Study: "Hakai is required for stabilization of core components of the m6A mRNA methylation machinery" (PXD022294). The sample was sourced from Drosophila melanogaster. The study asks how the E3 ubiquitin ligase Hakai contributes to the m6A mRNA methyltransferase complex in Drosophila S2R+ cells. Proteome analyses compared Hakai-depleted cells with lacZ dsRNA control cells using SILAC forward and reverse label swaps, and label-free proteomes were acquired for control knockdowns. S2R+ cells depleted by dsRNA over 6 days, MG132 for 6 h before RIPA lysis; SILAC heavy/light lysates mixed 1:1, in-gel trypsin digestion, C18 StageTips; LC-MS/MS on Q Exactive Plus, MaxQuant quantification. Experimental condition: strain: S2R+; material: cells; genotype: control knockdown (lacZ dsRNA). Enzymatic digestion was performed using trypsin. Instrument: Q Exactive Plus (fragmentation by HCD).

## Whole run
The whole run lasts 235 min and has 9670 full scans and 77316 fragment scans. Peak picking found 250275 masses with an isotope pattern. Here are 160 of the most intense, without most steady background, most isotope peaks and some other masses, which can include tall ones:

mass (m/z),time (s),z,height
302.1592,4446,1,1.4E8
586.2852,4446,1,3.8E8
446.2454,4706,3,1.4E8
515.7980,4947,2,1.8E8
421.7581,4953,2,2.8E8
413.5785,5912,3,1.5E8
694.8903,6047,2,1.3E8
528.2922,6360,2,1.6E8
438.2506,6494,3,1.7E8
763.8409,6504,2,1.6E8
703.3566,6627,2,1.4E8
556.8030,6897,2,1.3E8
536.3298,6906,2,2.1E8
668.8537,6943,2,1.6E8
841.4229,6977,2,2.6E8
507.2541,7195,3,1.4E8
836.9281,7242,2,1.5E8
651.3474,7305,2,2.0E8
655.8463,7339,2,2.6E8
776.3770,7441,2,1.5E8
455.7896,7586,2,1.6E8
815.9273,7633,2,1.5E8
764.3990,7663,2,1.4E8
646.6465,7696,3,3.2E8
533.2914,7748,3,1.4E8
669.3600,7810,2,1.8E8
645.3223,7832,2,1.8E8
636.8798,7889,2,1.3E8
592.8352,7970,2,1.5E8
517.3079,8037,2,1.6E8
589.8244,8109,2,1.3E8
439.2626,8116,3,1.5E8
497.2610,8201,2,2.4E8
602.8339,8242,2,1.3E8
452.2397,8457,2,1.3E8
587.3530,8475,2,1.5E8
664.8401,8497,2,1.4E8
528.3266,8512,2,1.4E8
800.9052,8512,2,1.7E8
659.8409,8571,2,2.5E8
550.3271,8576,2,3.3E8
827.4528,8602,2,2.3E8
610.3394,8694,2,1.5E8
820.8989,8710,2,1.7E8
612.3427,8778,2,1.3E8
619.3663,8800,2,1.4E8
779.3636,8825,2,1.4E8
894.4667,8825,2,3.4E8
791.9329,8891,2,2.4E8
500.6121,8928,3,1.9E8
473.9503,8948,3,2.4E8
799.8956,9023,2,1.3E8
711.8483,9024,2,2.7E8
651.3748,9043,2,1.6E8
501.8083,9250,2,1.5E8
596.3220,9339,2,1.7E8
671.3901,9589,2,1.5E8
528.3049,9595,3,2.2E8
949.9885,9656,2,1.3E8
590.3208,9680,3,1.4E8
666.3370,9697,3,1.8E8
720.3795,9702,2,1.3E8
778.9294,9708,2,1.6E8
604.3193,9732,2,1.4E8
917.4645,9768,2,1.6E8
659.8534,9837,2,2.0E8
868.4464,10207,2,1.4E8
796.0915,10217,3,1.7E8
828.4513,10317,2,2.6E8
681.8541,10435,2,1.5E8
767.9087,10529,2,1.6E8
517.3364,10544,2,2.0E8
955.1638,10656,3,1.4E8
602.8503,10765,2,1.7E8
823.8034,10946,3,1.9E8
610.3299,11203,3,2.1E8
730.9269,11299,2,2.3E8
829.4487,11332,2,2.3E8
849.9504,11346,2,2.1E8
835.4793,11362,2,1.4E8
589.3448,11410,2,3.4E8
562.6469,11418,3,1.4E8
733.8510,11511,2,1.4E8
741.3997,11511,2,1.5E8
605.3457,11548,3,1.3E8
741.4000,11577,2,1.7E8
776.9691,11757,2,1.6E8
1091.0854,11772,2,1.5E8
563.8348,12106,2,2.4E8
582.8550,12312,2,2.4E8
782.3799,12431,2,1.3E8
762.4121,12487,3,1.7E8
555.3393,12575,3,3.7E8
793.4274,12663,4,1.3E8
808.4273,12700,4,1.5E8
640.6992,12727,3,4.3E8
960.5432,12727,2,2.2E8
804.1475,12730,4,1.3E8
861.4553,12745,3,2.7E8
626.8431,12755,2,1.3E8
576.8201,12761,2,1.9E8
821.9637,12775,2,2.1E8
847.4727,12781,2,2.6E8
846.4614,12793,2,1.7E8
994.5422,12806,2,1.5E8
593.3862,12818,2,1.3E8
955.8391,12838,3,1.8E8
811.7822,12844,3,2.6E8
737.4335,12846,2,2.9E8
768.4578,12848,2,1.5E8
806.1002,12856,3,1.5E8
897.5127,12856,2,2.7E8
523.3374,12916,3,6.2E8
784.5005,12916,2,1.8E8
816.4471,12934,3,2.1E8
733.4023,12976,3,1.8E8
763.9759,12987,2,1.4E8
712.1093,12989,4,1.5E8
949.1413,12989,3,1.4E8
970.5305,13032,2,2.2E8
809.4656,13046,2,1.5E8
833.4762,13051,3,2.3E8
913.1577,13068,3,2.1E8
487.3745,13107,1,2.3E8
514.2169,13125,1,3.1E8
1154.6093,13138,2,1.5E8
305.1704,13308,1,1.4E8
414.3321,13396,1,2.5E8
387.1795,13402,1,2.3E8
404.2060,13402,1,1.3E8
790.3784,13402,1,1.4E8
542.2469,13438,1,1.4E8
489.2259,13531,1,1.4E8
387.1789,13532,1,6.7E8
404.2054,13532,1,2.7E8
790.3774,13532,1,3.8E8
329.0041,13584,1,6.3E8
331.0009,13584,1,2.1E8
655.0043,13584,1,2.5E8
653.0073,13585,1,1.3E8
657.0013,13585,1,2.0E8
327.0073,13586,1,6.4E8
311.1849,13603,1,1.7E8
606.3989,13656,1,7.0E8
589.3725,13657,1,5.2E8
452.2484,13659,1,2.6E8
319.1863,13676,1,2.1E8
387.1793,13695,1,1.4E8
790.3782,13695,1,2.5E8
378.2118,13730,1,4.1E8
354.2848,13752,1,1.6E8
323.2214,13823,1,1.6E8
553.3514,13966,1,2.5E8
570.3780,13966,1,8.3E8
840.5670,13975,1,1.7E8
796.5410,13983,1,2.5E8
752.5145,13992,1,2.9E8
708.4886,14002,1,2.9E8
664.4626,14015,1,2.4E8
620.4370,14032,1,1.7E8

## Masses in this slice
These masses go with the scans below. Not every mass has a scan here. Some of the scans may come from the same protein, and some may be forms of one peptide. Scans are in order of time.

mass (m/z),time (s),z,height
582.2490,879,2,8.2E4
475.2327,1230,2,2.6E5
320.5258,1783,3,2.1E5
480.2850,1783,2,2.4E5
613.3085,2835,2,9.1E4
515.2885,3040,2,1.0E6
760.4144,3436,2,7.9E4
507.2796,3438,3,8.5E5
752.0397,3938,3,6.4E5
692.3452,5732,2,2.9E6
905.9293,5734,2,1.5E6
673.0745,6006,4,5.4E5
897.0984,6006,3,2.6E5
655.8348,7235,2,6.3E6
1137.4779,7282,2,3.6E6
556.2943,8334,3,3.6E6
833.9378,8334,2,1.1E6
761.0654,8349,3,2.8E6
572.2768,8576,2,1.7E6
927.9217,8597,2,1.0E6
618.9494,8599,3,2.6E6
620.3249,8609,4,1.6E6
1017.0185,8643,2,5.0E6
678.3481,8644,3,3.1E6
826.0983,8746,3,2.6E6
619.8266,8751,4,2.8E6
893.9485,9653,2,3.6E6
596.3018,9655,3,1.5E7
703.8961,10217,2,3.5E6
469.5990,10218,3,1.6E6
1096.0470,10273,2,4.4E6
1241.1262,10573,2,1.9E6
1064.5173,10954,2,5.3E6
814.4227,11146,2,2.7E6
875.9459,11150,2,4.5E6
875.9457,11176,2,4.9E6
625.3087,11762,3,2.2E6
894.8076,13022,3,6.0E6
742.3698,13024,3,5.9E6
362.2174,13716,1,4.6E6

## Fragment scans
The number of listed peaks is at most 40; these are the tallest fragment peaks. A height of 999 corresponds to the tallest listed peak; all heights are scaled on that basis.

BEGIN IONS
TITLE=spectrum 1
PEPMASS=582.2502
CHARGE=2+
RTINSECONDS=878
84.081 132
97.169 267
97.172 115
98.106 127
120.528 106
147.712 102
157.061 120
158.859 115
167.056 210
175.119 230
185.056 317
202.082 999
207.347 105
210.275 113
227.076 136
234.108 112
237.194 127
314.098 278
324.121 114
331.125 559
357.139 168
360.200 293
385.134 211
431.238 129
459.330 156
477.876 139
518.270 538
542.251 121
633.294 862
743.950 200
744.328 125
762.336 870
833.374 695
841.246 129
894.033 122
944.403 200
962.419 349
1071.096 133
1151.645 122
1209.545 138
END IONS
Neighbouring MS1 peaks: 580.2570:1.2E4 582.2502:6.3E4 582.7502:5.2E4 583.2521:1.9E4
Peptide: SNEAEDSAANR
Est. probability: 0.99
Alternatives: none close
Protein: a variant or close relative of Nuclear pore complex protein Nup98-Nup96 (Nup98-96, Q9VCH5)
Ion assignments: 175.119 -> y1; 185.056 -> b2-NH3; 202.082 -> b2; 314.098 -> b3-NH3; 331.125 -> b3; 360.200 -> y3; 385.134 -> b4-NH3; 431.238 -> y4; 518.270 -> y5; 633.294 -> y6; 744.328 -> y7-H2O; 762.336 -> y7; 833.374 -> y8; 944.403 -> y9-H2O; 962.419 -> y9

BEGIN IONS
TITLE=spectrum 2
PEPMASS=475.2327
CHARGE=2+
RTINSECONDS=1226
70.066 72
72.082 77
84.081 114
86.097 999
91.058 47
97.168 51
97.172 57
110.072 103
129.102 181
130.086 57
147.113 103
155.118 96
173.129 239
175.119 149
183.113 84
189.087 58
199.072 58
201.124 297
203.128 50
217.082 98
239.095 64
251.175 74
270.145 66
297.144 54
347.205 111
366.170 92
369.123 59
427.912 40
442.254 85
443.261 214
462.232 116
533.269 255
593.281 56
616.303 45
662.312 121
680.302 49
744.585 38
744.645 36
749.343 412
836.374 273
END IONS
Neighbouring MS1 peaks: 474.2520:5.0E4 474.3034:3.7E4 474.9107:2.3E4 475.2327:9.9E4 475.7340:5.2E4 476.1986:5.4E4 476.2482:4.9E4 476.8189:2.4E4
Peptide: LSSEADATR
Est. probability: 0.99
Alternatives: none close
Protein: Nuclear pore complex protein Nup98-Nup96 (Nup98-96, Q9VCH5)
Ion assignments: 86.097 -> Imm-L/I; 173.129 -> a2; 175.119 -> y1; 183.113 -> b2-H2O; 189.087 -> int. SE-CO; 199.072 -> int. SE-H2O; 201.124 -> b2; 217.082 -> int. SE; 270.145 -> b3-H2O; 347.205 -> y3; 366.170 -> y7-H2O++; 462.232 -> y4; 533.269 -> y5; 662.312 -> y6; 749.343 -> y7; 836.374 -> y8

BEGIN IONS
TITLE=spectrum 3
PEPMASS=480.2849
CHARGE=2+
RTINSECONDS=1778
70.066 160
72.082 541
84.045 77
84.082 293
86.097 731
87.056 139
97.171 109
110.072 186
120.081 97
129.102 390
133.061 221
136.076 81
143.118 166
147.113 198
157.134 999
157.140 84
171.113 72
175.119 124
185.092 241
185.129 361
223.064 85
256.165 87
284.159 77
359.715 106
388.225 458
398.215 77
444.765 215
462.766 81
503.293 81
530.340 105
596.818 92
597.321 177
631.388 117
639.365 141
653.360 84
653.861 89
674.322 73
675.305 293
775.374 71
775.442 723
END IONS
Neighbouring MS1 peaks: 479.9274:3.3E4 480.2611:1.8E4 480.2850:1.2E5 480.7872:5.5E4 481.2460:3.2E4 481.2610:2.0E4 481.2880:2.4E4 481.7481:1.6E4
Peptide: ALGSTLNRK
Est. probability: 0.99
Alternatives: none close
Protein: Nuclear pore complex protein Nup98-Nup96 (Nup98-96, Q9VCH5)
Ion assignments: 84.082 -> Imm-K-NH3; 86.097 -> Imm-L/I; 87.056 -> Imm-N; 129.102 -> y1-H2O; 143.118 -> int. LG-CO; 147.113 -> y1; 157.134 -> a2; 171.113 -> int. LG; 185.129 -> b2; 359.715 -> y6++; 388.225 -> y7++; 444.765 -> y8++; 530.340 -> y4; 631.388 -> y5; 775.442 -> y7

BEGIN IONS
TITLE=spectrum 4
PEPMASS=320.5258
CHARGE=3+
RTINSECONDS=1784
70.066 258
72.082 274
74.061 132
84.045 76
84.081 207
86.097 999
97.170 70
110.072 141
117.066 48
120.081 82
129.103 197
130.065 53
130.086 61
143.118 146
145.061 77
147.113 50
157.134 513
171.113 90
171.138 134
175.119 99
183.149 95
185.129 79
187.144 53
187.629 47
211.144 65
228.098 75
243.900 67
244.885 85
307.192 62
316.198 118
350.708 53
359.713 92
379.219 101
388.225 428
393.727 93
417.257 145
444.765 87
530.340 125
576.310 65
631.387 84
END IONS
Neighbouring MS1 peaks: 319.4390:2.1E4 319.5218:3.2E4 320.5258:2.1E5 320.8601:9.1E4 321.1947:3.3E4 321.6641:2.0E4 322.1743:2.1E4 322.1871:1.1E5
The same neutral mass as scan 3, at another charge and at about the same time. The peaks in common include scan 3's b2, y1, y4, y5, y6++, y7++ and y8++.
Peptide: ALGSTLNRK
Est. probability: 0.99
Alternatives: none close
Protein: Nuclear pore complex protein Nup98-Nup96 (Nup98-96, Q9VCH5)
Ion assignments: 74.061 -> y1++; 84.081 -> Imm-K-NH3; 86.097 -> Imm-L/I; 117.066 -> int. GS-CO; 129.103 -> y1-H2O; 130.086 -> y1-NH3; 143.118 -> int. LG-CO; 145.061 -> int. GS; 147.113 -> y1; 157.134 -> a2; 171.113 -> int. LG; 185.129 -> b2; 307.192 -> y5-H2O++; 316.198 -> y5++; 350.708 -> y6-H2O++; 359.713 -> y6++; 379.219 -> y7-H2O++; 388.225 -> y7++; 417.257 -> y3; 444.765 -> y8++; 530.340 -> y4; 631.387 -> y5

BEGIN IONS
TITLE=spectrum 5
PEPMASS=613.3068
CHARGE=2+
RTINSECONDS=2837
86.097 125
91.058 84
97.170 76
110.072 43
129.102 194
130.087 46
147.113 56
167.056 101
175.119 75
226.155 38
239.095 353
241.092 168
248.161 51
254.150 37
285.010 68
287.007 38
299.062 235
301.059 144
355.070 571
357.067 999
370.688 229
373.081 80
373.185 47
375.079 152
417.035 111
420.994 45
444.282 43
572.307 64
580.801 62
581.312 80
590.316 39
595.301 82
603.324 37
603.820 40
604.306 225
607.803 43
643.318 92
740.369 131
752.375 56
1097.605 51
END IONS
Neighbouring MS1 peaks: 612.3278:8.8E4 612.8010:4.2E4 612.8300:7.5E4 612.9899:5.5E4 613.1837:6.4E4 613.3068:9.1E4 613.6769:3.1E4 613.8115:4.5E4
Peptide: ETKFEM[Oxidation]PVTK
Est. probability: 0.40
Alternatives: none close
Protein: Nuclear pore complex protein Nup98-Nup96 (Nup98-96, Q9VCH5), if the peptide is right
Ion assignments: 129.102 -> y1-H2O; 130.087 -> y1-NH3; 147.113 -> y1; 248.161 -> y2; 444.282 -> y4; 581.312 -> prec-CH4SO++; 604.306 -> prec-H2O++

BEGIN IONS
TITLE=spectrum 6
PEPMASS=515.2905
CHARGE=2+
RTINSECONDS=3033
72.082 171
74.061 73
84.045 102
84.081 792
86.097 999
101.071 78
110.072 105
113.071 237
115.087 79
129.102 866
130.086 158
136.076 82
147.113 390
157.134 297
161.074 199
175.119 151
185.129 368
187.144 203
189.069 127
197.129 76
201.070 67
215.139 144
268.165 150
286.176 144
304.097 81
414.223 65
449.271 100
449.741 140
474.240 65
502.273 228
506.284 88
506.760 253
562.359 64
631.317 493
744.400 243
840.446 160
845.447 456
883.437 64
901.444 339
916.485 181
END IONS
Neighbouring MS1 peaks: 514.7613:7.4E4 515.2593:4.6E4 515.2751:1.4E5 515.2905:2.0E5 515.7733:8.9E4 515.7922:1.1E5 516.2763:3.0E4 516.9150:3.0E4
Peptide: IATLEAQQR
Est. probability: 0.99
Alternatives: none close
Protein: Nuclear pore complex protein Nup98-Nup96 (Nup98-96, Q9VCH5)
Ion assignments: 74.061 -> Imm-T; 84.045 -> Imm-E-H2O; 86.097 -> Imm-L/I; 101.071 -> Imm-Q; 157.134 -> a2; 175.119 -> y1; 185.129 -> b2; 187.144 -> int. TL-CO; 197.129 -> int. TL-H2O; 215.139 -> int. TL; 268.165 -> b3-H2O; 286.176 -> b3; 414.223 -> y7-H2O++; 449.741 -> y8-H2O++; 502.273 -> y4; 506.284 -> prec-H2O++; 631.317 -> y5; 744.400 -> y6; 845.447 -> y7; 916.485 -> y8

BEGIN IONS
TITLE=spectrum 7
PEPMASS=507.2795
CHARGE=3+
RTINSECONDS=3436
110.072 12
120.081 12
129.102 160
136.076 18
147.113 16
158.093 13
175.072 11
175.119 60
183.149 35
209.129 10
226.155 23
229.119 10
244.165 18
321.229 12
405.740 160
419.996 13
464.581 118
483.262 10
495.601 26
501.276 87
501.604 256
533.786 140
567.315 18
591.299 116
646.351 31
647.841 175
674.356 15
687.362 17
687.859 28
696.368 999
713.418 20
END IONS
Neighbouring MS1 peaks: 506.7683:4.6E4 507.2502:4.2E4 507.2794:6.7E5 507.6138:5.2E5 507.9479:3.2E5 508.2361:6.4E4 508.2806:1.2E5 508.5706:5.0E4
Peptide: KPLDTYRPSSTVR
Est. probability: 0.99
Alternatives: none close
Protein: Nuclear pore complex protein Nup98-Nup96 (Nup98-96, Q9VCH5)
Ion assignments: 136.076 -> Imm-Y; 158.093 -> y1-NH3; 175.072 -> int. SS; 175.119 -> y1; 209.129 -> b2-NH3; 226.155 -> b2; 229.119 -> int. LD; 321.229 -> b3-H2O; 464.581 -> y12+++; 483.262 -> y8++; 501.276 -> prec-H2O+++; 501.604 -> prec-NH3+++; 533.786 -> y9++; 591.299 -> y10++; 646.351 -> y6; 647.841 -> y11++; 687.362 -> y12-H2O++; 687.859 -> y12-NH3++; 696.368 -> y12++

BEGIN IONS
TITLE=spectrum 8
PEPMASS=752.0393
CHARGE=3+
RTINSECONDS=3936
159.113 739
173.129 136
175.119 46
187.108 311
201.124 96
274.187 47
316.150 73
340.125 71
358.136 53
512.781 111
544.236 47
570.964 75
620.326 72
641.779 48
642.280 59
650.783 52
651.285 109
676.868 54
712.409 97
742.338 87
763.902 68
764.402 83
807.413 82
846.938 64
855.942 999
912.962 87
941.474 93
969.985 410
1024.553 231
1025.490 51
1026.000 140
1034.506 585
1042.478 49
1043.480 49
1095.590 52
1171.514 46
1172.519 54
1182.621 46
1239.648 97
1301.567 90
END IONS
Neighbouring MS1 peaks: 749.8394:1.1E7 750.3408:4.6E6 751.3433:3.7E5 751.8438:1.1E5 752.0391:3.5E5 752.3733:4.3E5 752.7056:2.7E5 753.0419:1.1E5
Peptide: SVEGGNPSSSIGSAPNTPQSRPK
Est. probability: 0.99
Alternatives: none close
Protein: Nuclear pore complex protein Nup98-Nup96 (Nup98-96, Q9VCH5)
Ion assignments: 159.113 -> a2; 173.129 -> int. SI-CO; 187.108 -> b2; 201.124 -> int. SI; 316.150 -> b3; 358.136 -> int. EGGN; 512.781 -> y9++; 544.236 -> b6; 620.326 -> y12++; 676.868 -> y13++; 712.409 -> y6; 763.902 -> y15++; 764.402 -> y15++ M+1; 807.413 -> y16++; 846.938 -> y17-H2O++; 855.942 -> y17++; 912.962 -> y18++; 941.474 -> y19++; 969.985 -> y20++; 1024.553 -> y9; 1026.000 -> y21-NH3++; 1034.506 -> y21++; 1095.590 -> y10; 1182.621 -> y11; 1239.648 -> y12

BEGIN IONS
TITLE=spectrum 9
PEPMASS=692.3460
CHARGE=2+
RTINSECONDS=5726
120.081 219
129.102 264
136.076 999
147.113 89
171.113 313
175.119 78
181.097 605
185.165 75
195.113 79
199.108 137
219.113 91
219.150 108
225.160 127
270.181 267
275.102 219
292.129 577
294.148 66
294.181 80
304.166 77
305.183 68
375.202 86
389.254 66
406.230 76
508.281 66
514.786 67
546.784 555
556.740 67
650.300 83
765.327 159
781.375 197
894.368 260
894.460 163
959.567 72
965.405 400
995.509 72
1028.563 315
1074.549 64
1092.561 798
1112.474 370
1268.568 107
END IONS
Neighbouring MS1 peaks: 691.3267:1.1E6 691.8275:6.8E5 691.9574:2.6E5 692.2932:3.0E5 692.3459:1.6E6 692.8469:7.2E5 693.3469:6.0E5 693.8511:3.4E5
Peptide: YQPTIGTDTLM[Oxidation]K
Est. probability: 0.99
Alternatives: none close
Protein: Nuclear pore complex protein Nup98-Nup96 (Nup98-96, Q9VCH5)
Ion assignments: 129.102 -> y1-H2O; 136.076 -> Imm-Y; 147.113 -> y1; 181.097 -> int. PT-H2O; 199.108 -> int. PT; 275.102 -> b2-NH3; 292.129 -> b2; 294.148 -> y2; 508.281 -> y4; 514.786 -> y10-CH4SO++; 546.784 -> y10++; 781.375 -> y7; 894.460 -> y8; 995.509 -> y9; 1028.563 -> y10-CH4SO; 1074.549 -> y10-H2O; 1092.561 -> y10
Probably mixed in: IGVFAEDEDTTGK, charge 2, m/z 691.33; its peaks: 171.113 -> b2; 270.181 -> b3; 305.183 -> y3; 406.230 -> y4; 650.300 -> y6; 765.327 -> y7; 894.368 -> y8; 965.405 -> y9; 1112.474 -> y10; 1268.568 -> y12

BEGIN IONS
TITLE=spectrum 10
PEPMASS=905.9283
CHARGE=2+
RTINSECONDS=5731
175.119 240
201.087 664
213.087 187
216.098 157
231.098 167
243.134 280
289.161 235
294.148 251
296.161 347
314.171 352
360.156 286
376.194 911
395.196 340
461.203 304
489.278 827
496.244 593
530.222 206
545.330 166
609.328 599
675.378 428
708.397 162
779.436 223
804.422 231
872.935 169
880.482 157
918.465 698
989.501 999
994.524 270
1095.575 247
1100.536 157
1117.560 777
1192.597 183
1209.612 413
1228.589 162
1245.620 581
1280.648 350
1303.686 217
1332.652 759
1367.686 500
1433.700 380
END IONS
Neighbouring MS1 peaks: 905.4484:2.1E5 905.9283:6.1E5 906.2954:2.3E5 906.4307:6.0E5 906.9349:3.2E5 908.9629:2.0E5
Peptide: ETFTSQQANESVLSNR
Est. probability: 0.99
Alternatives: none close
Protein: Nuclear pore complex protein Nup98-Nup96 (Nup98-96, Q9VCH5)
Ion assignments: 175.119 -> y1; 213.087 -> b2-H2O; 216.098 -> int. SQ; 231.098 -> b2; 289.161 -> y2; 360.156 -> b3-H2O; 376.194 -> y3; 461.203 -> b4-H2O; 489.278 -> y4; 675.378 -> y6; 804.422 -> y7; 918.465 -> y8; 989.501 -> y9; 1100.536 -> y10-NH3; 1117.560 -> y10; 1228.589 -> y11-NH3; 1245.620 -> y11; 1332.652 -> y12; 1433.700 -> y13

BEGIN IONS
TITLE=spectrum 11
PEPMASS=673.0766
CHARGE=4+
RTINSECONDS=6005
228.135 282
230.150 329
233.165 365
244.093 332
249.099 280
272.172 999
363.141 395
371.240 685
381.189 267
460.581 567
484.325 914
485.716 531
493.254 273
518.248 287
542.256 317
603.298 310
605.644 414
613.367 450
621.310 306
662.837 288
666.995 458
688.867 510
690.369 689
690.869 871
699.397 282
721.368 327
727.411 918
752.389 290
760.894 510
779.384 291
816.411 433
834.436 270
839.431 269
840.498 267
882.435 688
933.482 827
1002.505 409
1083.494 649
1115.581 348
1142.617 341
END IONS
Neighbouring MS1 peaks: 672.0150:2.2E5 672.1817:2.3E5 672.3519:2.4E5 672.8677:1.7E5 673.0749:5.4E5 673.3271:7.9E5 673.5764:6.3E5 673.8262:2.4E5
Peptide: QHNIQTGM[Oxidation]DQGSPHNSTLNELVPR
Est. probability: 0.99
Alternatives: none close
Protein: Nuclear pore complex protein Nup98-Nup96 (Nup98-96, Q9VCH5)
Ion assignments: 228.135 -> int. NI; 244.093 -> int. DQ; 249.099 -> b2-NH3; 272.172 -> y2; 363.141 -> b3-NH3; 371.240 -> y3; 381.189 -> b7-H2O++; 484.325 -> y4; 493.254 -> b4; 603.298 -> b5-H2O; 613.367 -> y5; 621.310 -> b5; 688.867 -> y12++; 727.411 -> y6; 752.389 -> y14-NH3++; 760.894 -> y14++; 779.384 -> b7; 816.411 -> y15-NH3++; 840.498 -> y7; 882.435 -> y16++; 1142.617 -> y10

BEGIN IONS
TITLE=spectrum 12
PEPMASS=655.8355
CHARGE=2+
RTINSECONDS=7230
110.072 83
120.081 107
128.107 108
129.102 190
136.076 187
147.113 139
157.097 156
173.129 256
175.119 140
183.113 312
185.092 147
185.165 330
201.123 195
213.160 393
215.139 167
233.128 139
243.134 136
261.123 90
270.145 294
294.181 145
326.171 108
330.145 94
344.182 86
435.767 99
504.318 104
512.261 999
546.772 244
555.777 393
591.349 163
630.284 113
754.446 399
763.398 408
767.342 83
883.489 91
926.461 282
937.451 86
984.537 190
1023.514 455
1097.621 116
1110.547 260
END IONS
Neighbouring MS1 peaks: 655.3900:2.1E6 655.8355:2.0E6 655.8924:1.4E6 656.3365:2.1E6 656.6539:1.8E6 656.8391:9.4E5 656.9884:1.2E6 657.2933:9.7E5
Peptide: VTSPYGDSPIFK
Est. probability: 0.99
Alternatives: none close
Protein: Nuclear pore complex protein Nup98-Nup96 (Nup98-96, Q9VCH5)
Ion assignments: 120.081 -> Imm-F; 129.102 -> y1-H2O; 136.076 -> Imm-Y; 147.113 -> y1; 157.097 -> int. SP-CO; 173.129 -> a2; 183.113 -> b2-H2O; 185.092 -> int. SP; 201.123 -> b2; 233.128 -> int. PY-CO; 261.123 -> int. PY; 270.145 -> b3-H2O; 294.181 -> y2; 504.318 -> y4; 512.261 -> y9++; 546.772 -> y10-H2O++; 555.777 -> y10++; 591.349 -> y5; 763.398 -> y7; 926.461 -> y8; 1023.514 -> y9; 1110.547 -> y10
Probably mixed in: LVITEPVGSVAPK, charge 2, m/z 655.39; its peaks: 213.160 -> b2; 754.446 -> y8; 883.489 -> y9; 984.537 -> y10; 1097.621 -> y11

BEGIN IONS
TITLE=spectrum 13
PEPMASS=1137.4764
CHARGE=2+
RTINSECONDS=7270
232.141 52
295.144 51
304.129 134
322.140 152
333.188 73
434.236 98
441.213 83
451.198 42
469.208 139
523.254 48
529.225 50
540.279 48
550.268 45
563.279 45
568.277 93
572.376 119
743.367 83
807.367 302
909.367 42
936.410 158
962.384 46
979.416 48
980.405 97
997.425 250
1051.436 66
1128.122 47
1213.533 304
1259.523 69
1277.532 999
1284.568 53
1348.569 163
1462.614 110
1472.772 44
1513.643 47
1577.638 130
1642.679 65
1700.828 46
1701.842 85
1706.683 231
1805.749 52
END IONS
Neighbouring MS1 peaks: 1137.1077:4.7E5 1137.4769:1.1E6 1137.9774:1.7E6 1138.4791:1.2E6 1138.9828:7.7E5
Peptide: SSFFVEDNAPEDEPM[Oxidation]ETTGR
Est. probability: 0.99
Alternatives: none close
Protein: Nuclear pore complex protein Nup98-Nup96 (Nup98-96, Q9VCH5)
Ion assignments: 232.141 -> y2; 295.144 -> int. FF; 304.129 -> b3-H2O; 322.140 -> b3; 333.188 -> y3; 434.236 -> y4; 441.213 -> a4; 451.198 -> b4-H2O; 469.208 -> b4; 523.254 -> int. FFVE; 540.279 -> a5; 550.268 -> b5-H2O; 563.279 -> y5; 568.277 -> b5; 743.367 -> y7-CH4SO; 807.367 -> y7; 909.367 -> b8-NH3; 936.410 -> y8; 979.416 -> b9-H2O; 980.405 -> b9-NH3; 997.425 -> b9; 1051.436 -> y9; 1213.533 -> y11-CH4SO; 1259.523 -> y11-H2O; 1277.532 -> y11; 1284.568 -> y12-CH4SO; 1348.569 -> y12; 1462.614 -> y13; 1513.643 -> y14-CH4SO; 1577.638 -> y14; 1642.679 -> y15-CH4SO; 1706.683 -> y15; 1805.749 -> y16

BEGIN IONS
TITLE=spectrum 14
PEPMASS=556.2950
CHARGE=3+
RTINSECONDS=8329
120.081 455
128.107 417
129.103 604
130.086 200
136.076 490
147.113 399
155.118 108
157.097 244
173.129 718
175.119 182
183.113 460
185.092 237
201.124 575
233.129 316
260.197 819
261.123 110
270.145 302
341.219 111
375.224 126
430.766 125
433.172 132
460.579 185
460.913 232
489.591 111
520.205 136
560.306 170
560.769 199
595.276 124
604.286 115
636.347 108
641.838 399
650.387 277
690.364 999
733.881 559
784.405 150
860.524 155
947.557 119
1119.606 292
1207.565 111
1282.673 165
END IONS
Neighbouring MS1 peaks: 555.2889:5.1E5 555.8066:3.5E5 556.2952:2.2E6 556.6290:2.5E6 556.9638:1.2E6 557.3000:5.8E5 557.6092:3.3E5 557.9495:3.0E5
Compared with scan 12, the neutral mass is about 356.21 Da heavier. Shared peaks include that scan's b2 and y1. Moved by the same mass: scan 12's y2 to 650.387 (y5 here), y4 to 860.524 (y7 here), y5 to 947.557 (y8 here), y7 to 1119.606 (y10 here), y8 to 1282.673 (y11 here).
Peptide: VTSPYGDSPIFKDLK
Est. probability: 0.99
Alternatives: none close
Protein: Nuclear pore complex protein Nup98-Nup96 (Nup98-96, Q9VCH5)
Ion assignments: 120.081 -> Imm-F; 129.103 -> y1-H2O; 130.086 -> y1-NH3; 136.076 -> Imm-Y; 147.113 -> y1; 157.097 -> int. SP-CO; 173.129 -> a2; 183.113 -> b2-H2O; 185.092 -> int. SP; 201.124 -> b2; 233.129 -> int. PY-CO; 260.197 -> y2; 261.123 -> int. PY; 270.145 -> b3-H2O; 375.224 -> y3; 430.766 -> y7++; 433.172 -> int. PYGD; 460.579 -> y12+++; 460.913 -> y12+++ M+1; 489.591 -> y13+++; 520.205 -> int. PYGDS; 560.306 -> y10++; 641.838 -> y11++; 650.387 -> y5; 690.364 -> y12++; 733.881 -> y13++; 784.405 -> y14++; 860.524 -> y7; 947.557 -> y8; 1119.606 -> y10; 1282.673 -> y11

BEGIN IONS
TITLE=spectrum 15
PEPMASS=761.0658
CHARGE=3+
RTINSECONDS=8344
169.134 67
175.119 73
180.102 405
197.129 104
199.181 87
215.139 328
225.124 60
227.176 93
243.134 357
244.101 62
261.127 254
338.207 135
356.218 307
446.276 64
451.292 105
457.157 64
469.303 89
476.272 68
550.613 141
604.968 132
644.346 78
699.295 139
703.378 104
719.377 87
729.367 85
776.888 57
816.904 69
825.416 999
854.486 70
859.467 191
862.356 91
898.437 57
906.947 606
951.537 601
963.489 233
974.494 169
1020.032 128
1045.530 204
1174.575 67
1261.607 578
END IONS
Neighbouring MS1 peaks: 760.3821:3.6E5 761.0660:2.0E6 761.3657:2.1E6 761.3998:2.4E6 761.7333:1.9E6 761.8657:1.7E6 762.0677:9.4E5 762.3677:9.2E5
Peptide: EIIIYPDDENKPPIGQGLNR
Est. probability: 0.99
Alternatives: none close
Protein: Nuclear pore complex protein Nup98-Nup96 (Nup98-96, Q9VCH5)
Ion assignments: 175.119 -> y1; 199.181 -> int. II-CO; 215.139 -> a2; 225.124 -> b2-H2O; 227.176 -> int. II; 243.134 -> b2; 338.207 -> b3-H2O; 356.218 -> b3; 451.292 -> b4-H2O; 457.157 -> int. PDDE; 469.303 -> b4; 476.272 -> y9++; 644.346 -> y6; 699.295 -> int. PDDENK; 719.377 -> y13++; 776.888 -> y14++; 816.904 -> y15-NH3++; 825.416 -> y15++; 854.486 -> y8; 898.437 -> y16-NH3++; 906.947 -> y16++; 951.537 -> y9; 963.489 -> y17++; 1020.032 -> y18++; 1045.530 -> b19-NH3++
Probably mixed in: LM[Oxidation]SEADGVEQWIK, charge 2, m/z 761.37; its peaks: 261.127 -> b2; 446.276 -> y3; 703.378 -> y5; 859.467 -> y7; 974.494 -> y8; 1174.575 -> y10; 1261.607 -> y11

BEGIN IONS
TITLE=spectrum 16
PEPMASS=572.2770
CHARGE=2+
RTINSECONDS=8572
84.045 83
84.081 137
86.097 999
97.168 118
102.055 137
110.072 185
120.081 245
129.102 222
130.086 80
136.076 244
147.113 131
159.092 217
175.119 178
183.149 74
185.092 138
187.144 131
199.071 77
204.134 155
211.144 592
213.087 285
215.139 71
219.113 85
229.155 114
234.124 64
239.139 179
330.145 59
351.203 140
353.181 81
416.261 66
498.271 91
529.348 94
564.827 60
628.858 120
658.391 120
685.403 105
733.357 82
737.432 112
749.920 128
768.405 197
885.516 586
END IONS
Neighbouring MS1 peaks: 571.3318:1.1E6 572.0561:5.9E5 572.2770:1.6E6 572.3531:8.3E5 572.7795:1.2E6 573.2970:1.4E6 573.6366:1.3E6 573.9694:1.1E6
Peptide: [Delta:H(2)C(2)]-EGYGNVFFGK
Est. probability: 0.85
Alternatives: none close
Protein: Nuclear pore complex protein Nup98-Nup96 (Nup98-96, Q9VCH5)
Ion assignments: 84.045 -> Imm-E-H2O; 84.081 -> Imm-K-NH3; 102.055 -> Imm-E; 120.081 -> Imm-F; 129.102 -> y1-H2O; 130.086 -> y1-NH3; 136.076 -> Imm-Y; 147.113 -> y1; 185.092 -> a2; 204.134 -> y2; 213.087 -> b2; 351.203 -> y3; 498.271 -> y4; 768.405 -> y7

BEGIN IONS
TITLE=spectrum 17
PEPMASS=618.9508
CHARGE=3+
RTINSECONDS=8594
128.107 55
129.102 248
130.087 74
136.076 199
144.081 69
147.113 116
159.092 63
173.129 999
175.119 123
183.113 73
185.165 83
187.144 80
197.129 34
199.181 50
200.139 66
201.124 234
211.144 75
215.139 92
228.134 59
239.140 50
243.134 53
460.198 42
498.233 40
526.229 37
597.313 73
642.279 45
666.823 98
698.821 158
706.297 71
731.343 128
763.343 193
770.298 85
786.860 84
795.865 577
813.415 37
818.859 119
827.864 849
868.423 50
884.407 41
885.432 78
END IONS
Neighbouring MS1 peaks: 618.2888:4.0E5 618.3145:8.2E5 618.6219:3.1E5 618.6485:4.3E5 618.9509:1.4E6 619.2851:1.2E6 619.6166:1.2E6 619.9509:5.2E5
Peptide: SLEELRLEDYM[Oxidation]C[Nethylmaleimide]GR
Est. probability: 0.99
Alternatives: none close
Protein: Nuclear pore complex protein Nup98-Nup96 (Nup98-96, Q9VCH5)
Ion assignments: 136.076 -> Imm-Y; 173.129 -> a2; 175.119 -> y1; 183.113 -> b2-H2O; 201.124 -> b2; 215.139 -> int. LE-CO; 243.134 -> int. LE; 460.198 -> y3; 642.279 -> y9++; 666.823 -> y10-CH4SO++; 698.821 -> y10++; 706.297 -> y5-CH4SO; 731.343 -> y11-CH4SO++; 763.343 -> y11++; 770.298 -> y5; 795.865 -> y12-CH4SO++; 818.859 -> y12-H2O++; 827.864 -> y12++; 884.407 -> y13++

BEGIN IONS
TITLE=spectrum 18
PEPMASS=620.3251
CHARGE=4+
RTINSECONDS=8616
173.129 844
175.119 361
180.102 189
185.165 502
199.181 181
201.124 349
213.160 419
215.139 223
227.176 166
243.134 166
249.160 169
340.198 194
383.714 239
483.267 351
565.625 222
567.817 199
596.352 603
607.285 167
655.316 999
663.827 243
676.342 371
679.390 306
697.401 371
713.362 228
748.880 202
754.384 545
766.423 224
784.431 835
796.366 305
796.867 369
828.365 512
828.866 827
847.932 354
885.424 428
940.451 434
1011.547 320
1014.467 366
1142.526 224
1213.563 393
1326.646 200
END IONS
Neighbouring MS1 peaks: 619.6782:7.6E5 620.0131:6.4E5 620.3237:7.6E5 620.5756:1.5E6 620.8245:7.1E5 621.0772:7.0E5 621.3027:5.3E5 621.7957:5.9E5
Peptide: QRPTITSPTAVLAQEMVGNEAHK
Est. probability: 0.98
Alternatives: none close
Protein: Nuclear pore complex protein Nup98-Nup96 (Nup98-96, Q9VCH5)
Ion assignments: 185.165 -> int. VL-CO; 213.160 -> int. VL; 215.139 -> int. TI; 340.198 -> b6-H2O++; 383.714 -> b7-H2O++; 483.267 -> b4; 565.625 -> y16+++; 567.817 -> b11-H2O++; 596.352 -> b5; 607.285 -> y11++; 655.316 -> y6; 663.827 -> y12++; 679.390 -> b6-H2O; 697.401 -> b6; 713.362 -> y13++; 748.880 -> y14++; 754.384 -> y7; 766.423 -> b7-H2O; 784.431 -> b7; 847.932 -> y16++; 885.424 -> y8; 1014.467 -> y9; 1142.526 -> y10; 1213.563 -> y11; 1326.646 -> y12

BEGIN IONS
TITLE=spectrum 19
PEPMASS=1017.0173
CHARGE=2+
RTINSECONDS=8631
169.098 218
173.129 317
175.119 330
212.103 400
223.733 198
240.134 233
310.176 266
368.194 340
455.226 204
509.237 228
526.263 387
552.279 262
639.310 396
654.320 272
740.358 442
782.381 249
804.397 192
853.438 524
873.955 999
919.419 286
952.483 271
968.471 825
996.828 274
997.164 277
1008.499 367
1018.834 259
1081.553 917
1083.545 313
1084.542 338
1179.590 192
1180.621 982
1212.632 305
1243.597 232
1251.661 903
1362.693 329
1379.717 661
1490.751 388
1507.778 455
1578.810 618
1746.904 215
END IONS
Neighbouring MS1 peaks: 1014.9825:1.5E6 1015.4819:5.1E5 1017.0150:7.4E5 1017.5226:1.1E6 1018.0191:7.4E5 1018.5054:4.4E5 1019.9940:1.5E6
Peptide: ATNPAAQQAVLDLTSNQYK
Est. probability: 0.99
Alternatives: none close
Protein: Nuclear pore complex protein Nup98-Nup96 (Nup98-96, Q9VCH5)
Ion assignments: 169.098 -> int. PA; 212.103 -> int. NP; 240.134 -> int. PAA; 310.176 -> y2; 368.194 -> int. PAAQ; 455.226 -> b5; 509.237 -> b6-NH3; 526.263 -> b6; 552.279 -> y4; 639.310 -> y5; 654.320 -> b7; 740.358 -> y6; 782.381 -> b8; 853.438 -> y7; 873.955 -> y16++; 952.483 -> b10; 968.471 -> y8; 1008.499 -> prec-NH3++; 1081.553 -> y9; 1180.621 -> y10; 1251.661 -> y11; 1362.693 -> y12-NH3; 1379.717 -> y12; 1490.751 -> y13-NH3; 1507.778 -> y13; 1578.810 -> y14; 1746.904 -> y16

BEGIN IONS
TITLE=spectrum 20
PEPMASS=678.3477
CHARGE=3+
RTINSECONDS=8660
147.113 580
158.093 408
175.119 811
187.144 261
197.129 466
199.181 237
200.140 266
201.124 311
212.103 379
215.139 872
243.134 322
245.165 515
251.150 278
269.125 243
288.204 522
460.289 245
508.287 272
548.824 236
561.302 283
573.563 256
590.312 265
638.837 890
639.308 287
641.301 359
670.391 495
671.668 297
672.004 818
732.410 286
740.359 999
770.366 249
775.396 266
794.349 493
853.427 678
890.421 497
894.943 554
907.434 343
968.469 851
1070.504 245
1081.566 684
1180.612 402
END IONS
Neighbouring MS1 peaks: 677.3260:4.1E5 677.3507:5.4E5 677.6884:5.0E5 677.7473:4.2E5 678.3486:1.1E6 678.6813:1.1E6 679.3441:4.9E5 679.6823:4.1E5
Same neutral mass as scan 19, in a different charge state and at about the same time. Recurring here: scan 19's y5, y6, y8 and y9.
Peptide: ATNPAAQQAVLDLTSNQYK
Est. probability: 0.90
Alternatives: none close
Protein: Nuclear pore complex protein Nup98-Nup96 (Nup98-96, Q9VCH5)
Ion assignments: 147.113 -> y1; 269.125 -> b3-H2O; 639.308 -> y5; 740.359 -> y6; 853.427 -> b9; 968.469 -> y8; 1081.566 -> y9; 1180.612 -> b12

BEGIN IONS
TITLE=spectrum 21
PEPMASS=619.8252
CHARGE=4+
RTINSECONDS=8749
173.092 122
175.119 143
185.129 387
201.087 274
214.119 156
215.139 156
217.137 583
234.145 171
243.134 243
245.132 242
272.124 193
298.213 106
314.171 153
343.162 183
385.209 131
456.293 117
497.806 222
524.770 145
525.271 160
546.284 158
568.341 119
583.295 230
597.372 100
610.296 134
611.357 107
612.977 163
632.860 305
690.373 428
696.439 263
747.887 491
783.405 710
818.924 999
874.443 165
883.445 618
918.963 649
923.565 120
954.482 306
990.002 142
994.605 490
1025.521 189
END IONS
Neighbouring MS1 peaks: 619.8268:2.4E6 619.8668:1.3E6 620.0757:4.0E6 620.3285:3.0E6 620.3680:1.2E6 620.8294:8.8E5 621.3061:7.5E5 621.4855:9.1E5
Peptide: LAIEAAAAEAADDESHPTGIVLRR
Est. probability: 0.50
Alternatives: LALEAAAAEAADDESHPTGIVLRR (prob. 0.50)
Protein: Nuclear pore complex protein Nup98-Nup96 (Nup98-96, Q9VCH5)
Ion assignments under the best match: 173.092 -> int. EA-CO; 175.119 -> y1; 185.129 -> b2; 201.087 -> int. EA; 214.119 -> int. AAA; 215.139 -> int. IE-CO; 243.134 -> int. IE; 272.124 -> int. EAA; 298.213 -> b3; 314.171 -> int. AIE; 343.162 -> int. EAAA; 385.209 -> int. AIEA; 456.293 -> y8++; 546.284 -> y15+++; 568.341 -> y10++; 612.977 -> y17+++; 632.860 -> y11++; 690.373 -> y12++; 747.887 -> y13++; 783.405 -> y14++; 818.924 -> y15++; 874.443 -> y16-H2O++; 883.445 -> y16++; 918.963 -> y17++; 954.482 -> y18++; 990.002 -> y19++; 1025.521 -> y20++
Probably mixed in: MIANIVHLISK, charge 2, m/z 619.87; its peaks: 234.145 -> y2; 245.132 -> b2; 597.372 -> y5; 696.439 -> y6; 923.565 -> y8; 994.605 -> y9

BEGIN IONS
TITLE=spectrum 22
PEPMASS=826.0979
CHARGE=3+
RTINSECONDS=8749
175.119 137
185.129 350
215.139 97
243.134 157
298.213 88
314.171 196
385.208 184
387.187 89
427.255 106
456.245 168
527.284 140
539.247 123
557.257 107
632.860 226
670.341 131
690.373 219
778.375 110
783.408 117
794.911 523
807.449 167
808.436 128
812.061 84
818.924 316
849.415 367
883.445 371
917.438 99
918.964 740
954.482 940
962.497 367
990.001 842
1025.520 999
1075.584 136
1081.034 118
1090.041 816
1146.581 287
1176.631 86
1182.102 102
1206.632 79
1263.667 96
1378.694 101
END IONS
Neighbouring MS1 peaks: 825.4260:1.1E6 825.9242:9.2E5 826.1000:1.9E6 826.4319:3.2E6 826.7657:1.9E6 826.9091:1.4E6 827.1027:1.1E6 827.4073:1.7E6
Peptide: LAIEAAAAEAADDESHPTGIVLRR
Est. probability: 0.50
Alternatives: LALEAAAAEAADDESHPTGIVLRR (prob. 0.50)
Protein: Nuclear pore complex protein Nup98-Nup96 (Nup98-96, Q9VCH5)
Ion assignments under the best match: 175.119 -> y1; 185.129 -> b2; 215.139 -> int. IE-CO; 243.134 -> int. IE; 298.213 -> b3; 314.171 -> int. AIE; 385.208 -> int. AIEA; 427.255 -> b4; 632.860 -> y11++; 690.373 -> y12++; 783.408 -> y14++; 818.924 -> y15++; 883.445 -> y16++; 918.964 -> y17++; 954.482 -> y18++; 990.001 -> y19++; 1025.520 -> y20++; 1081.034 -> y21-H2O++; 1090.041 -> y21++; 1146.581 -> y22++; 1182.102 -> y23++

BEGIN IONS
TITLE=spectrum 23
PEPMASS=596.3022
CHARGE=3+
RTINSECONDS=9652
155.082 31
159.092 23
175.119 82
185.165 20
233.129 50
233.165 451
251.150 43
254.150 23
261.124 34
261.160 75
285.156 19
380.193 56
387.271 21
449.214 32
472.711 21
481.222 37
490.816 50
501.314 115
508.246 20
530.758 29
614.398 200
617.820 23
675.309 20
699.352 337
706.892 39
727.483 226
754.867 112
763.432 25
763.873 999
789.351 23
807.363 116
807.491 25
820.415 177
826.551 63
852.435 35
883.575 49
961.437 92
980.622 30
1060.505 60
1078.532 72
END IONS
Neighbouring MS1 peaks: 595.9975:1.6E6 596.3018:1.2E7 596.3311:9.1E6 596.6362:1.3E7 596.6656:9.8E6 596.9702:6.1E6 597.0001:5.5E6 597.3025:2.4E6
Peptide: FIEYRPETGSWVFR
Est. probability: 0.99
Alternatives: none close
Protein: Nuclear pore complex protein Nup98-Nup96 (Nup98-96, Q9VCH5)
Ion assignments: 159.092 -> Imm-W; 175.119 -> y1; 233.165 -> a2; 261.160 -> b2; 449.214 -> int. EYR; 617.820 -> y10++; 675.309 -> b11-NH3++; 699.352 -> y11++; 754.867 -> y12-H2O++; 763.873 -> y12++; 820.415 -> y13++; 852.435 -> y7; 1078.532 -> y9
Probably mixed in: LHEPESNPGVILNVLR, charge 3, m/z 596.33; its peaks: 251.150 -> b2; 380.193 -> b3; 387.271 -> y3; 501.314 -> y4; 614.398 -> y5; 727.483 -> y6; 807.363 -> b7; 826.551 -> y7; 883.575 -> y8; 961.437 -> b9; 980.622 -> y9; 1060.505 -> b10

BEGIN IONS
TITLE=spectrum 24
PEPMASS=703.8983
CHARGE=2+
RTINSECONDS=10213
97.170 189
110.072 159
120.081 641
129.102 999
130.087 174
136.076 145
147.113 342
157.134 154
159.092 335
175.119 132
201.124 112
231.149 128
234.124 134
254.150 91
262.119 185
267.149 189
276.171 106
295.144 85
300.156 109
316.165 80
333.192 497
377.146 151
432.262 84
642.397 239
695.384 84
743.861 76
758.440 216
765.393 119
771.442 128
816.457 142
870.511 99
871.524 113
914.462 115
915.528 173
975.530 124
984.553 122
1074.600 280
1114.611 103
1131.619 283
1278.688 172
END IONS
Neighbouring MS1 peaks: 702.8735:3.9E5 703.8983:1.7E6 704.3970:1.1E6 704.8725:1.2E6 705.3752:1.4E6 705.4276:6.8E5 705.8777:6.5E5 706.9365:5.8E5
Peptide: KFFNVEPLVWK
Est. probability: 0.99
Alternatives: none close
Protein: Nuclear pore complex protein Nup98-Nup96 (Nup98-96, Q9VCH5)
Ion assignments: 120.081 -> Imm-F; 129.102 -> y1-H2O; 130.087 -> y1-NH3; 147.113 -> y1; 159.092 -> Imm-W; 234.124 -> int. FN-CO; 262.119 -> int. FN; 267.149 -> int. FF-CO; 276.171 -> b2; 295.144 -> int. FF; 316.165 -> y2-NH3; 333.192 -> y2; 432.262 -> y3; 642.397 -> y5; 695.384 -> prec-NH3++; 765.393 -> b6; 771.442 -> y6; 870.511 -> y7; 975.530 -> b8; 984.553 -> y8; 1074.600 -> b9; 1131.619 -> y9; 1278.688 -> y10

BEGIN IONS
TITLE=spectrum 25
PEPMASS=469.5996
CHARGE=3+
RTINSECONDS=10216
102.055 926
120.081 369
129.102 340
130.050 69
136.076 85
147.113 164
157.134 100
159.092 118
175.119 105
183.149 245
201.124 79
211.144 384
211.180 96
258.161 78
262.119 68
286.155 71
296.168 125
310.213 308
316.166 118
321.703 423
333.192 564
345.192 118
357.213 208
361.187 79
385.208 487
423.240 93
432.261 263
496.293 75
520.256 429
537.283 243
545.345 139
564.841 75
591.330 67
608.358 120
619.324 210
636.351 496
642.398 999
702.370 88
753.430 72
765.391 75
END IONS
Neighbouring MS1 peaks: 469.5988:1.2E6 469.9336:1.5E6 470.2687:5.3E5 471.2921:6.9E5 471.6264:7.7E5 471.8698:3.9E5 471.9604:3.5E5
The same neutral mass as scan 24, in a different charge state and at about the same time. The peaks in common include that scan's b6, y1, y2, y3 and y5.
Peptide: KFFNVEPLVWK
Est. probability: 0.99
Alternatives: none close
Protein: Nuclear pore complex protein Nup98-Nup96 (Nup98-96, Q9VCH5)
Ion assignments: 102.055 -> Imm-E; 120.081 -> Imm-F; 129.102 -> y1-H2O; 147.113 -> y1; 159.092 -> Imm-W; 183.149 -> int. PL-CO; 211.144 -> int. PL; 258.161 -> b2-H2O; 262.119 -> int. FN; 286.155 -> int. VW; 310.213 -> int. PLV; 316.166 -> y2-NH3; 321.703 -> y5++; 333.192 -> y2; 361.187 -> int. FNV; 423.240 -> b3; 432.261 -> y3; 496.293 -> int. PLVW; 520.256 -> b4-NH3; 537.283 -> b4; 545.345 -> y4; 608.358 -> a5; 619.324 -> b5-NH3; 636.351 -> b5; 642.398 -> y5; 753.430 -> y6-H2O; 765.391 -> b6

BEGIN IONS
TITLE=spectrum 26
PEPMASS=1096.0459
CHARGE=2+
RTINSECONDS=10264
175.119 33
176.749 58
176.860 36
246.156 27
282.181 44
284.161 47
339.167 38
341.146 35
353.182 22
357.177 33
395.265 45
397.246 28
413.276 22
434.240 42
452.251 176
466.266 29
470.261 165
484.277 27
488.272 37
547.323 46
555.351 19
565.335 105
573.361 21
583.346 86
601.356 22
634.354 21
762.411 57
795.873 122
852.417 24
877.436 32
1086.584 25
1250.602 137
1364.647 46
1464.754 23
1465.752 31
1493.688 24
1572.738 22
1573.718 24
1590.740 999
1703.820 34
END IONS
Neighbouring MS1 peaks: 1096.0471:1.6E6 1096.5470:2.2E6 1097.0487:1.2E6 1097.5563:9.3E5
Peptide: LSVSTIPENPFEDQSSTIAR
Est. probability: 0.99
Alternatives: none close
Protein: Nuclear pore complex protein Nup98-Nup96 (Nup98-96, Q9VCH5)
Ion assignments: 175.119 -> y1; 246.156 -> y2; 282.181 -> b3-H2O; 341.146 -> int. PEN; 470.261 -> b5-H2O; 488.272 -> b5; 547.323 -> y5; 573.361 -> a6; 583.346 -> b6-H2O; 601.356 -> b6; 634.354 -> y6; 762.411 -> y7; 795.873 -> y14++; 852.417 -> y15++; 877.436 -> y8; 1250.602 -> y11; 1364.647 -> y12; 1493.688 -> y13; 1572.738 -> y14-H2O; 1573.718 -> y14-NH3; 1590.740 -> y14; 1703.820 -> y15

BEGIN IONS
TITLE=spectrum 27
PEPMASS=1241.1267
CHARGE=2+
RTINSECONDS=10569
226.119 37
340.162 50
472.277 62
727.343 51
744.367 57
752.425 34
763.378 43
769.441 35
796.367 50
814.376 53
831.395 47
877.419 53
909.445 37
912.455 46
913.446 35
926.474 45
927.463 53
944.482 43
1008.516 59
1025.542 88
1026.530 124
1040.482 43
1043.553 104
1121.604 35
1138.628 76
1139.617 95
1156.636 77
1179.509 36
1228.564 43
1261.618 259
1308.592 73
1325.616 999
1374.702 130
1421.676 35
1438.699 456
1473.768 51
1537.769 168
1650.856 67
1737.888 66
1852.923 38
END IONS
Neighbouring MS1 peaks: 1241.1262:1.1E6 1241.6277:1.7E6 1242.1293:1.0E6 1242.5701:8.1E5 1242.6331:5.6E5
Peptide: LSFGPQNSLVLPSTYNNM[Oxidation]QNLK
Est. probability: 0.90
Alternatives: none close
Protein: Nuclear pore complex protein Nup98-Nup96 (Nup98-96, Q9VCH5)
Ion assignments: 226.119 -> int. PQ; 340.162 -> int. PQN; 727.343 -> b7-NH3; 744.367 -> b7; 763.378 -> y6; 814.376 -> b8-NH3; 831.395 -> b8; 877.419 -> y7; 926.474 -> y16++; 927.463 -> b9-NH3; 944.482 -> b9; 1025.542 -> b10-H2O; 1026.530 -> b10-NH3; 1040.482 -> y8; 1043.553 -> b10; 1138.628 -> b11-H2O; 1139.617 -> b11-NH3; 1156.636 -> b11; 1228.564 -> y10; 1261.618 -> y11-CH4SO; 1308.592 -> y11-NH3; 1325.616 -> y11; 1374.702 -> y12-CH4SO; 1421.676 -> y12-NH3; 1438.699 -> y12; 1473.768 -> y13-CH4SO; 1537.769 -> y13; 1650.856 -> y14; 1737.888 -> y15

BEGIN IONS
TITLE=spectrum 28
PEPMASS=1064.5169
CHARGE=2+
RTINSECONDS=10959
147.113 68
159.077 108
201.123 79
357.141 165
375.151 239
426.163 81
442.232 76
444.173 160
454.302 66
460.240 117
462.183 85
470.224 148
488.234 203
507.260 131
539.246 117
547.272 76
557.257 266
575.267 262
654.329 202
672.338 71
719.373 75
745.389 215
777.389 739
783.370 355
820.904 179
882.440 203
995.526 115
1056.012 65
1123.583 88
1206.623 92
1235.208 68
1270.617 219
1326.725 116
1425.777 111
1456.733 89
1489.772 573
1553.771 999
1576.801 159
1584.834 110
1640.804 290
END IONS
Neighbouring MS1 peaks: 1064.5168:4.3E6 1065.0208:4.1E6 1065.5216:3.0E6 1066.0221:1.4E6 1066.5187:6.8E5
Peptide: SATDLSPSVM[Oxidation]QLVEFNM[Oxidation]VK
Est. probability: 0.99
Alternatives: none close
Protein: Nuclear pore complex protein Nup98-Nup96 (Nup98-96, Q9VCH5)
Ion assignments: 147.113 -> y1; 159.077 -> b2; 201.123 -> int. LS; 357.141 -> b4-H2O; 375.151 -> b4; 460.240 -> a5; 470.224 -> b5-H2O; 488.234 -> b5; 507.260 -> y4; 547.272 -> a6; 557.257 -> b6-H2O; 575.267 -> b6; 654.329 -> y5; 672.338 -> int. PSVM[Oxidation]QL; 719.373 -> y6-CH4SO; 745.389 -> y13-CH4SO++; 777.389 -> y13++; 783.370 -> y6; 820.904 -> y14++; 882.440 -> y7; 995.526 -> y8; 1056.012 -> prec-NH3++; 1123.583 -> y9; 1206.623 -> y10-CH4SO; 1270.617 -> y10; 1489.772 -> y13-CH4SO; 1553.771 -> y13; 1576.801 -> y14-CH4SO; 1640.804 -> y14

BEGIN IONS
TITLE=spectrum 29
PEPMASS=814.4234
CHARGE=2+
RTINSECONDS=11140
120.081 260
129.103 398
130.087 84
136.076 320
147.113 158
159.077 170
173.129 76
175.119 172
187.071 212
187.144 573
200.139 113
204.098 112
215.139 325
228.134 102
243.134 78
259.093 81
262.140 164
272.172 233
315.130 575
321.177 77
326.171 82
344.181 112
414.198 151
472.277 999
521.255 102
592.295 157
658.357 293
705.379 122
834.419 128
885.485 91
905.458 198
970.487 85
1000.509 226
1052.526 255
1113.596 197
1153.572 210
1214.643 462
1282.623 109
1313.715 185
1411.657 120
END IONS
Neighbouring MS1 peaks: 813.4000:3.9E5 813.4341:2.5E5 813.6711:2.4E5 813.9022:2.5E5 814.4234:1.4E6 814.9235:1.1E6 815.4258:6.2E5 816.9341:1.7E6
Peptide: DAQVTLDQVWPLDK
Est. probability: 0.99
Alternatives: none close
Protein: Nuclear pore complex protein Nup98-Nup96 (Nup98-96, Q9VCH5)
Ion assignments: 129.103 -> y1-H2O; 130.087 -> y1-NH3; 147.113 -> y1; 159.077 -> a2; 187.071 -> b2; 187.144 -> int. TL-CO; 200.139 -> int. QV-CO; 215.139 -> int. TL; 228.134 -> int. QV; 262.140 -> y2; 315.130 -> b3; 326.171 -> int. PLD; 414.198 -> b4; 472.277 -> y4; 658.357 -> y5; 885.485 -> y7; 970.487 -> b9; 1000.509 -> y8; 1113.596 -> y9; 1214.643 -> y10; 1313.715 -> y11

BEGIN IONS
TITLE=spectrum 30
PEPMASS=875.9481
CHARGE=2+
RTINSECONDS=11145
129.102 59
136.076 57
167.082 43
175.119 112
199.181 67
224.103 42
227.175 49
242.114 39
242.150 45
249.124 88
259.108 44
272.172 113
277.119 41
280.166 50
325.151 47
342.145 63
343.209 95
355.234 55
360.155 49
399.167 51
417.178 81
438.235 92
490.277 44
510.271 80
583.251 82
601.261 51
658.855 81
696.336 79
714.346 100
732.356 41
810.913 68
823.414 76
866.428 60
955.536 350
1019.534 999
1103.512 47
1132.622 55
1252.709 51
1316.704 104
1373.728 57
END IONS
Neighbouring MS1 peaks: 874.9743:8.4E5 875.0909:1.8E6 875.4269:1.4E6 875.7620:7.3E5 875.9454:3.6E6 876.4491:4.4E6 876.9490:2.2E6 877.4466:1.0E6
Peptide: EFTGPSLPVSM[Oxidation]VFAPR
Est. probability: 0.99
Alternatives: none close
Protein: Nuclear pore complex protein Nup98-Nup96 (Nup98-96, Q9VCH5)
Ion assignments: 175.119 -> y1; 224.103 -> int. GPS-H2O; 242.114 -> int. GPS; 249.124 -> a2; 259.108 -> b2-H2O; 272.172 -> y2; 277.119 -> b2; 343.209 -> y3; 360.155 -> b3-H2O; 417.178 -> b4-H2O; 490.277 -> y4; 510.271 -> y9++; 601.261 -> b6-H2O; 658.855 -> y12++; 714.346 -> b7-H2O; 732.356 -> b7; 823.414 -> y7; 955.536 -> y9-CH4SO; 1019.534 -> y9; 1132.622 -> y10; 1252.709 -> y12-CH4SO; 1316.704 -> y12; 1373.728 -> y13

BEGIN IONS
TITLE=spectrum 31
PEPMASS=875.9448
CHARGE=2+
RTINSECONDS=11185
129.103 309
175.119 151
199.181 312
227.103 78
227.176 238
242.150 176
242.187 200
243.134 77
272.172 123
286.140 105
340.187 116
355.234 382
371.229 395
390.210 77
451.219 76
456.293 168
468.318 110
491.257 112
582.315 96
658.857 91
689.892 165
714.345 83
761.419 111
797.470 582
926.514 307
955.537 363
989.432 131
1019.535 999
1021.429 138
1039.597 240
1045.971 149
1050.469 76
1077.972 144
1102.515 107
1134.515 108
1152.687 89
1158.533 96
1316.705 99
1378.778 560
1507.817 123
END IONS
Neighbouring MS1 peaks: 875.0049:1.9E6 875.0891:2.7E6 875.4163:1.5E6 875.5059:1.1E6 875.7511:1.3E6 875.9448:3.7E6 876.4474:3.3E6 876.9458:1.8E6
The same precursor as scan 30. The peaks in common include scan 30's y1, y2, y9, y12 and y12++.
Peptide: EFTGPSLPVSM[Oxidation]VFAPR
Est. probability: 0.90
Alternatives: none close
Protein: Nuclear pore complex protein Nup98-Nup96 (Nup98-96, Q9VCH5)
Ion assignments: 175.119 -> y1; 272.172 -> y2; 658.857 -> y12++; 714.345 -> b7-H2O; 955.537 -> y9-CH4SO; 1019.535 -> y9; 1316.705 -> y12
Probably mixed in: LLQLLEEM[Oxidation]DVDKEC[Nethylmaleimide]AM[Oxidation]LTTNR, charge 3, m/z 874.75; its peaks: 227.176 -> b2; 355.234 -> b3; 390.210 -> y3; 468.318 -> b4; 491.257 -> y4; 1050.469 -> y8

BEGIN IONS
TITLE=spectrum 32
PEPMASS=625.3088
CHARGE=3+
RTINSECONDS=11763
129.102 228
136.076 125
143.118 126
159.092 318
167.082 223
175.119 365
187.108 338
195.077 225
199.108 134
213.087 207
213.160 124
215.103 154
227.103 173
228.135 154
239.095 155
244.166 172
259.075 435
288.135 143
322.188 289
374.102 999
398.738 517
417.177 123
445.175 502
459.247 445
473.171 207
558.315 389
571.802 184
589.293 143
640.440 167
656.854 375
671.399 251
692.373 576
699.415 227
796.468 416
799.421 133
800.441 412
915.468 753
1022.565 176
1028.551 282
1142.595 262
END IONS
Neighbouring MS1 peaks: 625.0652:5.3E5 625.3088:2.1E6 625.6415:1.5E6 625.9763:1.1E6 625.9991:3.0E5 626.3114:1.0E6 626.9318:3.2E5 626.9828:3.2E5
Peptide: EM[Oxidation]DVAGLNLDEIVHFR
Est. probability: 0.99
Alternatives: none close
Protein: Nuclear pore complex protein Nup98-Nup96 (Nup98-96, Q9VCH5)
Ion assignments: 175.119 -> y1; 187.108 -> int. DV-CO; 213.087 -> b2-CH4SO; 213.160 -> int. IV; 215.103 -> int. DV; 228.135 -> int. LN; 259.075 -> b2-H2O; 322.188 -> y2; 374.102 -> b3-H2O; 459.247 -> y3; 473.171 -> b4-H2O; 558.315 -> y4; 571.802 -> y9++; 656.854 -> y11++; 671.399 -> y5; 692.373 -> y12++; 799.421 -> y14++; 800.441 -> y6; 915.468 -> y7; 1028.551 -> y8; 1142.595 -> y9

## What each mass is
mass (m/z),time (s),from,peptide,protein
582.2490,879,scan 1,SNEAEDSAANR,a variant or close relative of Nup98-96
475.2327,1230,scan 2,LSSEADATR,Nup98-96
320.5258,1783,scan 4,ALGSTLNRK,Nup98-96
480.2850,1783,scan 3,ALGSTLNRK,Nup98-96
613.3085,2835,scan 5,ETKFEM[Oxidation]PVTK (only a guess),"Nup98-96, if the peptide is right"
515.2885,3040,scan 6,IATLEAQQR,Nup98-96
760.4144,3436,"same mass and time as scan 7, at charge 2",KPLDTYRPSSTVR,Nup98-96
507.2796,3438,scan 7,KPLDTYRPSSTVR,Nup98-96
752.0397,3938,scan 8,SVEGGNPSSSIGSAPNTPQSRPK,Nup98-96
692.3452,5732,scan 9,YQPTIGTDTLM[Oxidation]K,Nup98-96
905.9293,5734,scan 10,ETFTSQQANESVLSNR,Nup98-96
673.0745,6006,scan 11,QHNIQTGM[Oxidation]DQGSPHNSTLNELVPR,Nup98-96
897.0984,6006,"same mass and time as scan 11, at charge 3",QHNIQTGM[Oxidation]DQGSPHNSTLNELVPR,Nup98-96
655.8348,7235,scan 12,VTSPYGDSPIFK,Nup98-96
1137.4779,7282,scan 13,SSFFVEDNAPEDEPM[Oxidation]ETTGR,Nup98-96
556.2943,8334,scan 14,VTSPYGDSPIFKDLK,Nup98-96
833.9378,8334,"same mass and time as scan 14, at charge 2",VTSPYGDSPIFKDLK,Nup98-96
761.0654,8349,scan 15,EIIIYPDDENKPPIGQGLNR,Nup98-96
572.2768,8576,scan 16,[Delta:H(2)C(2)]-EGYGNVFFGK,Nup98-96
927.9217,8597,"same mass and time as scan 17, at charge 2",SLEELRLEDYM[Oxidation]C[Nethylmaleimide]GR,Nup98-96
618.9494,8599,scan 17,SLEELRLEDYM[Oxidation]C[Nethylmaleimide]GR,Nup98-96
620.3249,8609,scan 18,QRPTITSPTAVLAQEMVGNEAHK,Nup98-96
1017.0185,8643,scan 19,ATNPAAQQAVLDLTSNQYK,Nup98-96
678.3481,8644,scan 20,ATNPAAQQAVLDLTSNQYK,Nup98-96
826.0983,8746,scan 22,LAIEAAAAEAADDESHPTGIVLRR (I or L uncertain),Nup98-96
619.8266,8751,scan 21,LAIEAAAAEAADDESHPTGIVLRR (I or L uncertain),Nup98-96
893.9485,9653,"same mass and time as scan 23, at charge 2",FIEYRPETGSWVFR,Nup98-96
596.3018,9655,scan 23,FIEYRPETGSWVFR,Nup98-96
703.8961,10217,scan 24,KFFNVEPLVWK,Nup98-96
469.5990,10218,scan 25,KFFNVEPLVWK,Nup98-96
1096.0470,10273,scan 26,LSVSTIPENPFEDQSSTIAR,Nup98-96
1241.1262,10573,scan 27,LSFGPQNSLVLPSTYNNM[Oxidation]QNLK,Nup98-96
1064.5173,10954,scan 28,SATDLSPSVM[Oxidation]QLVEFNM[Oxidation]VK,Nup98-96
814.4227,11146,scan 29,DAQVTLDQVWPLDK,Nup98-96
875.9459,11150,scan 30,EFTGPSLPVSM[Oxidation]VFAPR,Nup98-96
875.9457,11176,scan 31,EFTGPSLPVSM[Oxidation]VFAPR,Nup98-96
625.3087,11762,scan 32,EM[Oxidation]DVAGLNLDEIVHFR,Nup98-96
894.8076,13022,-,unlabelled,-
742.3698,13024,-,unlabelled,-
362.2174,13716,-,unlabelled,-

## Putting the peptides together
- Scans 1, 2, 3, 4, 6, 7, 8, 9, 10, 11, 12, 13, 14, 15, 16, 17, 18, 19, 20, 21, 22, 23, 24, 25, 26, 27, 28, 29, 30, 31 and 32: 26 peptides of Nuclear pore complex protein Nup98-Nup96 (Nup98-96, Q9VCH5) or of its close relatives. Scan 5 may belong here too.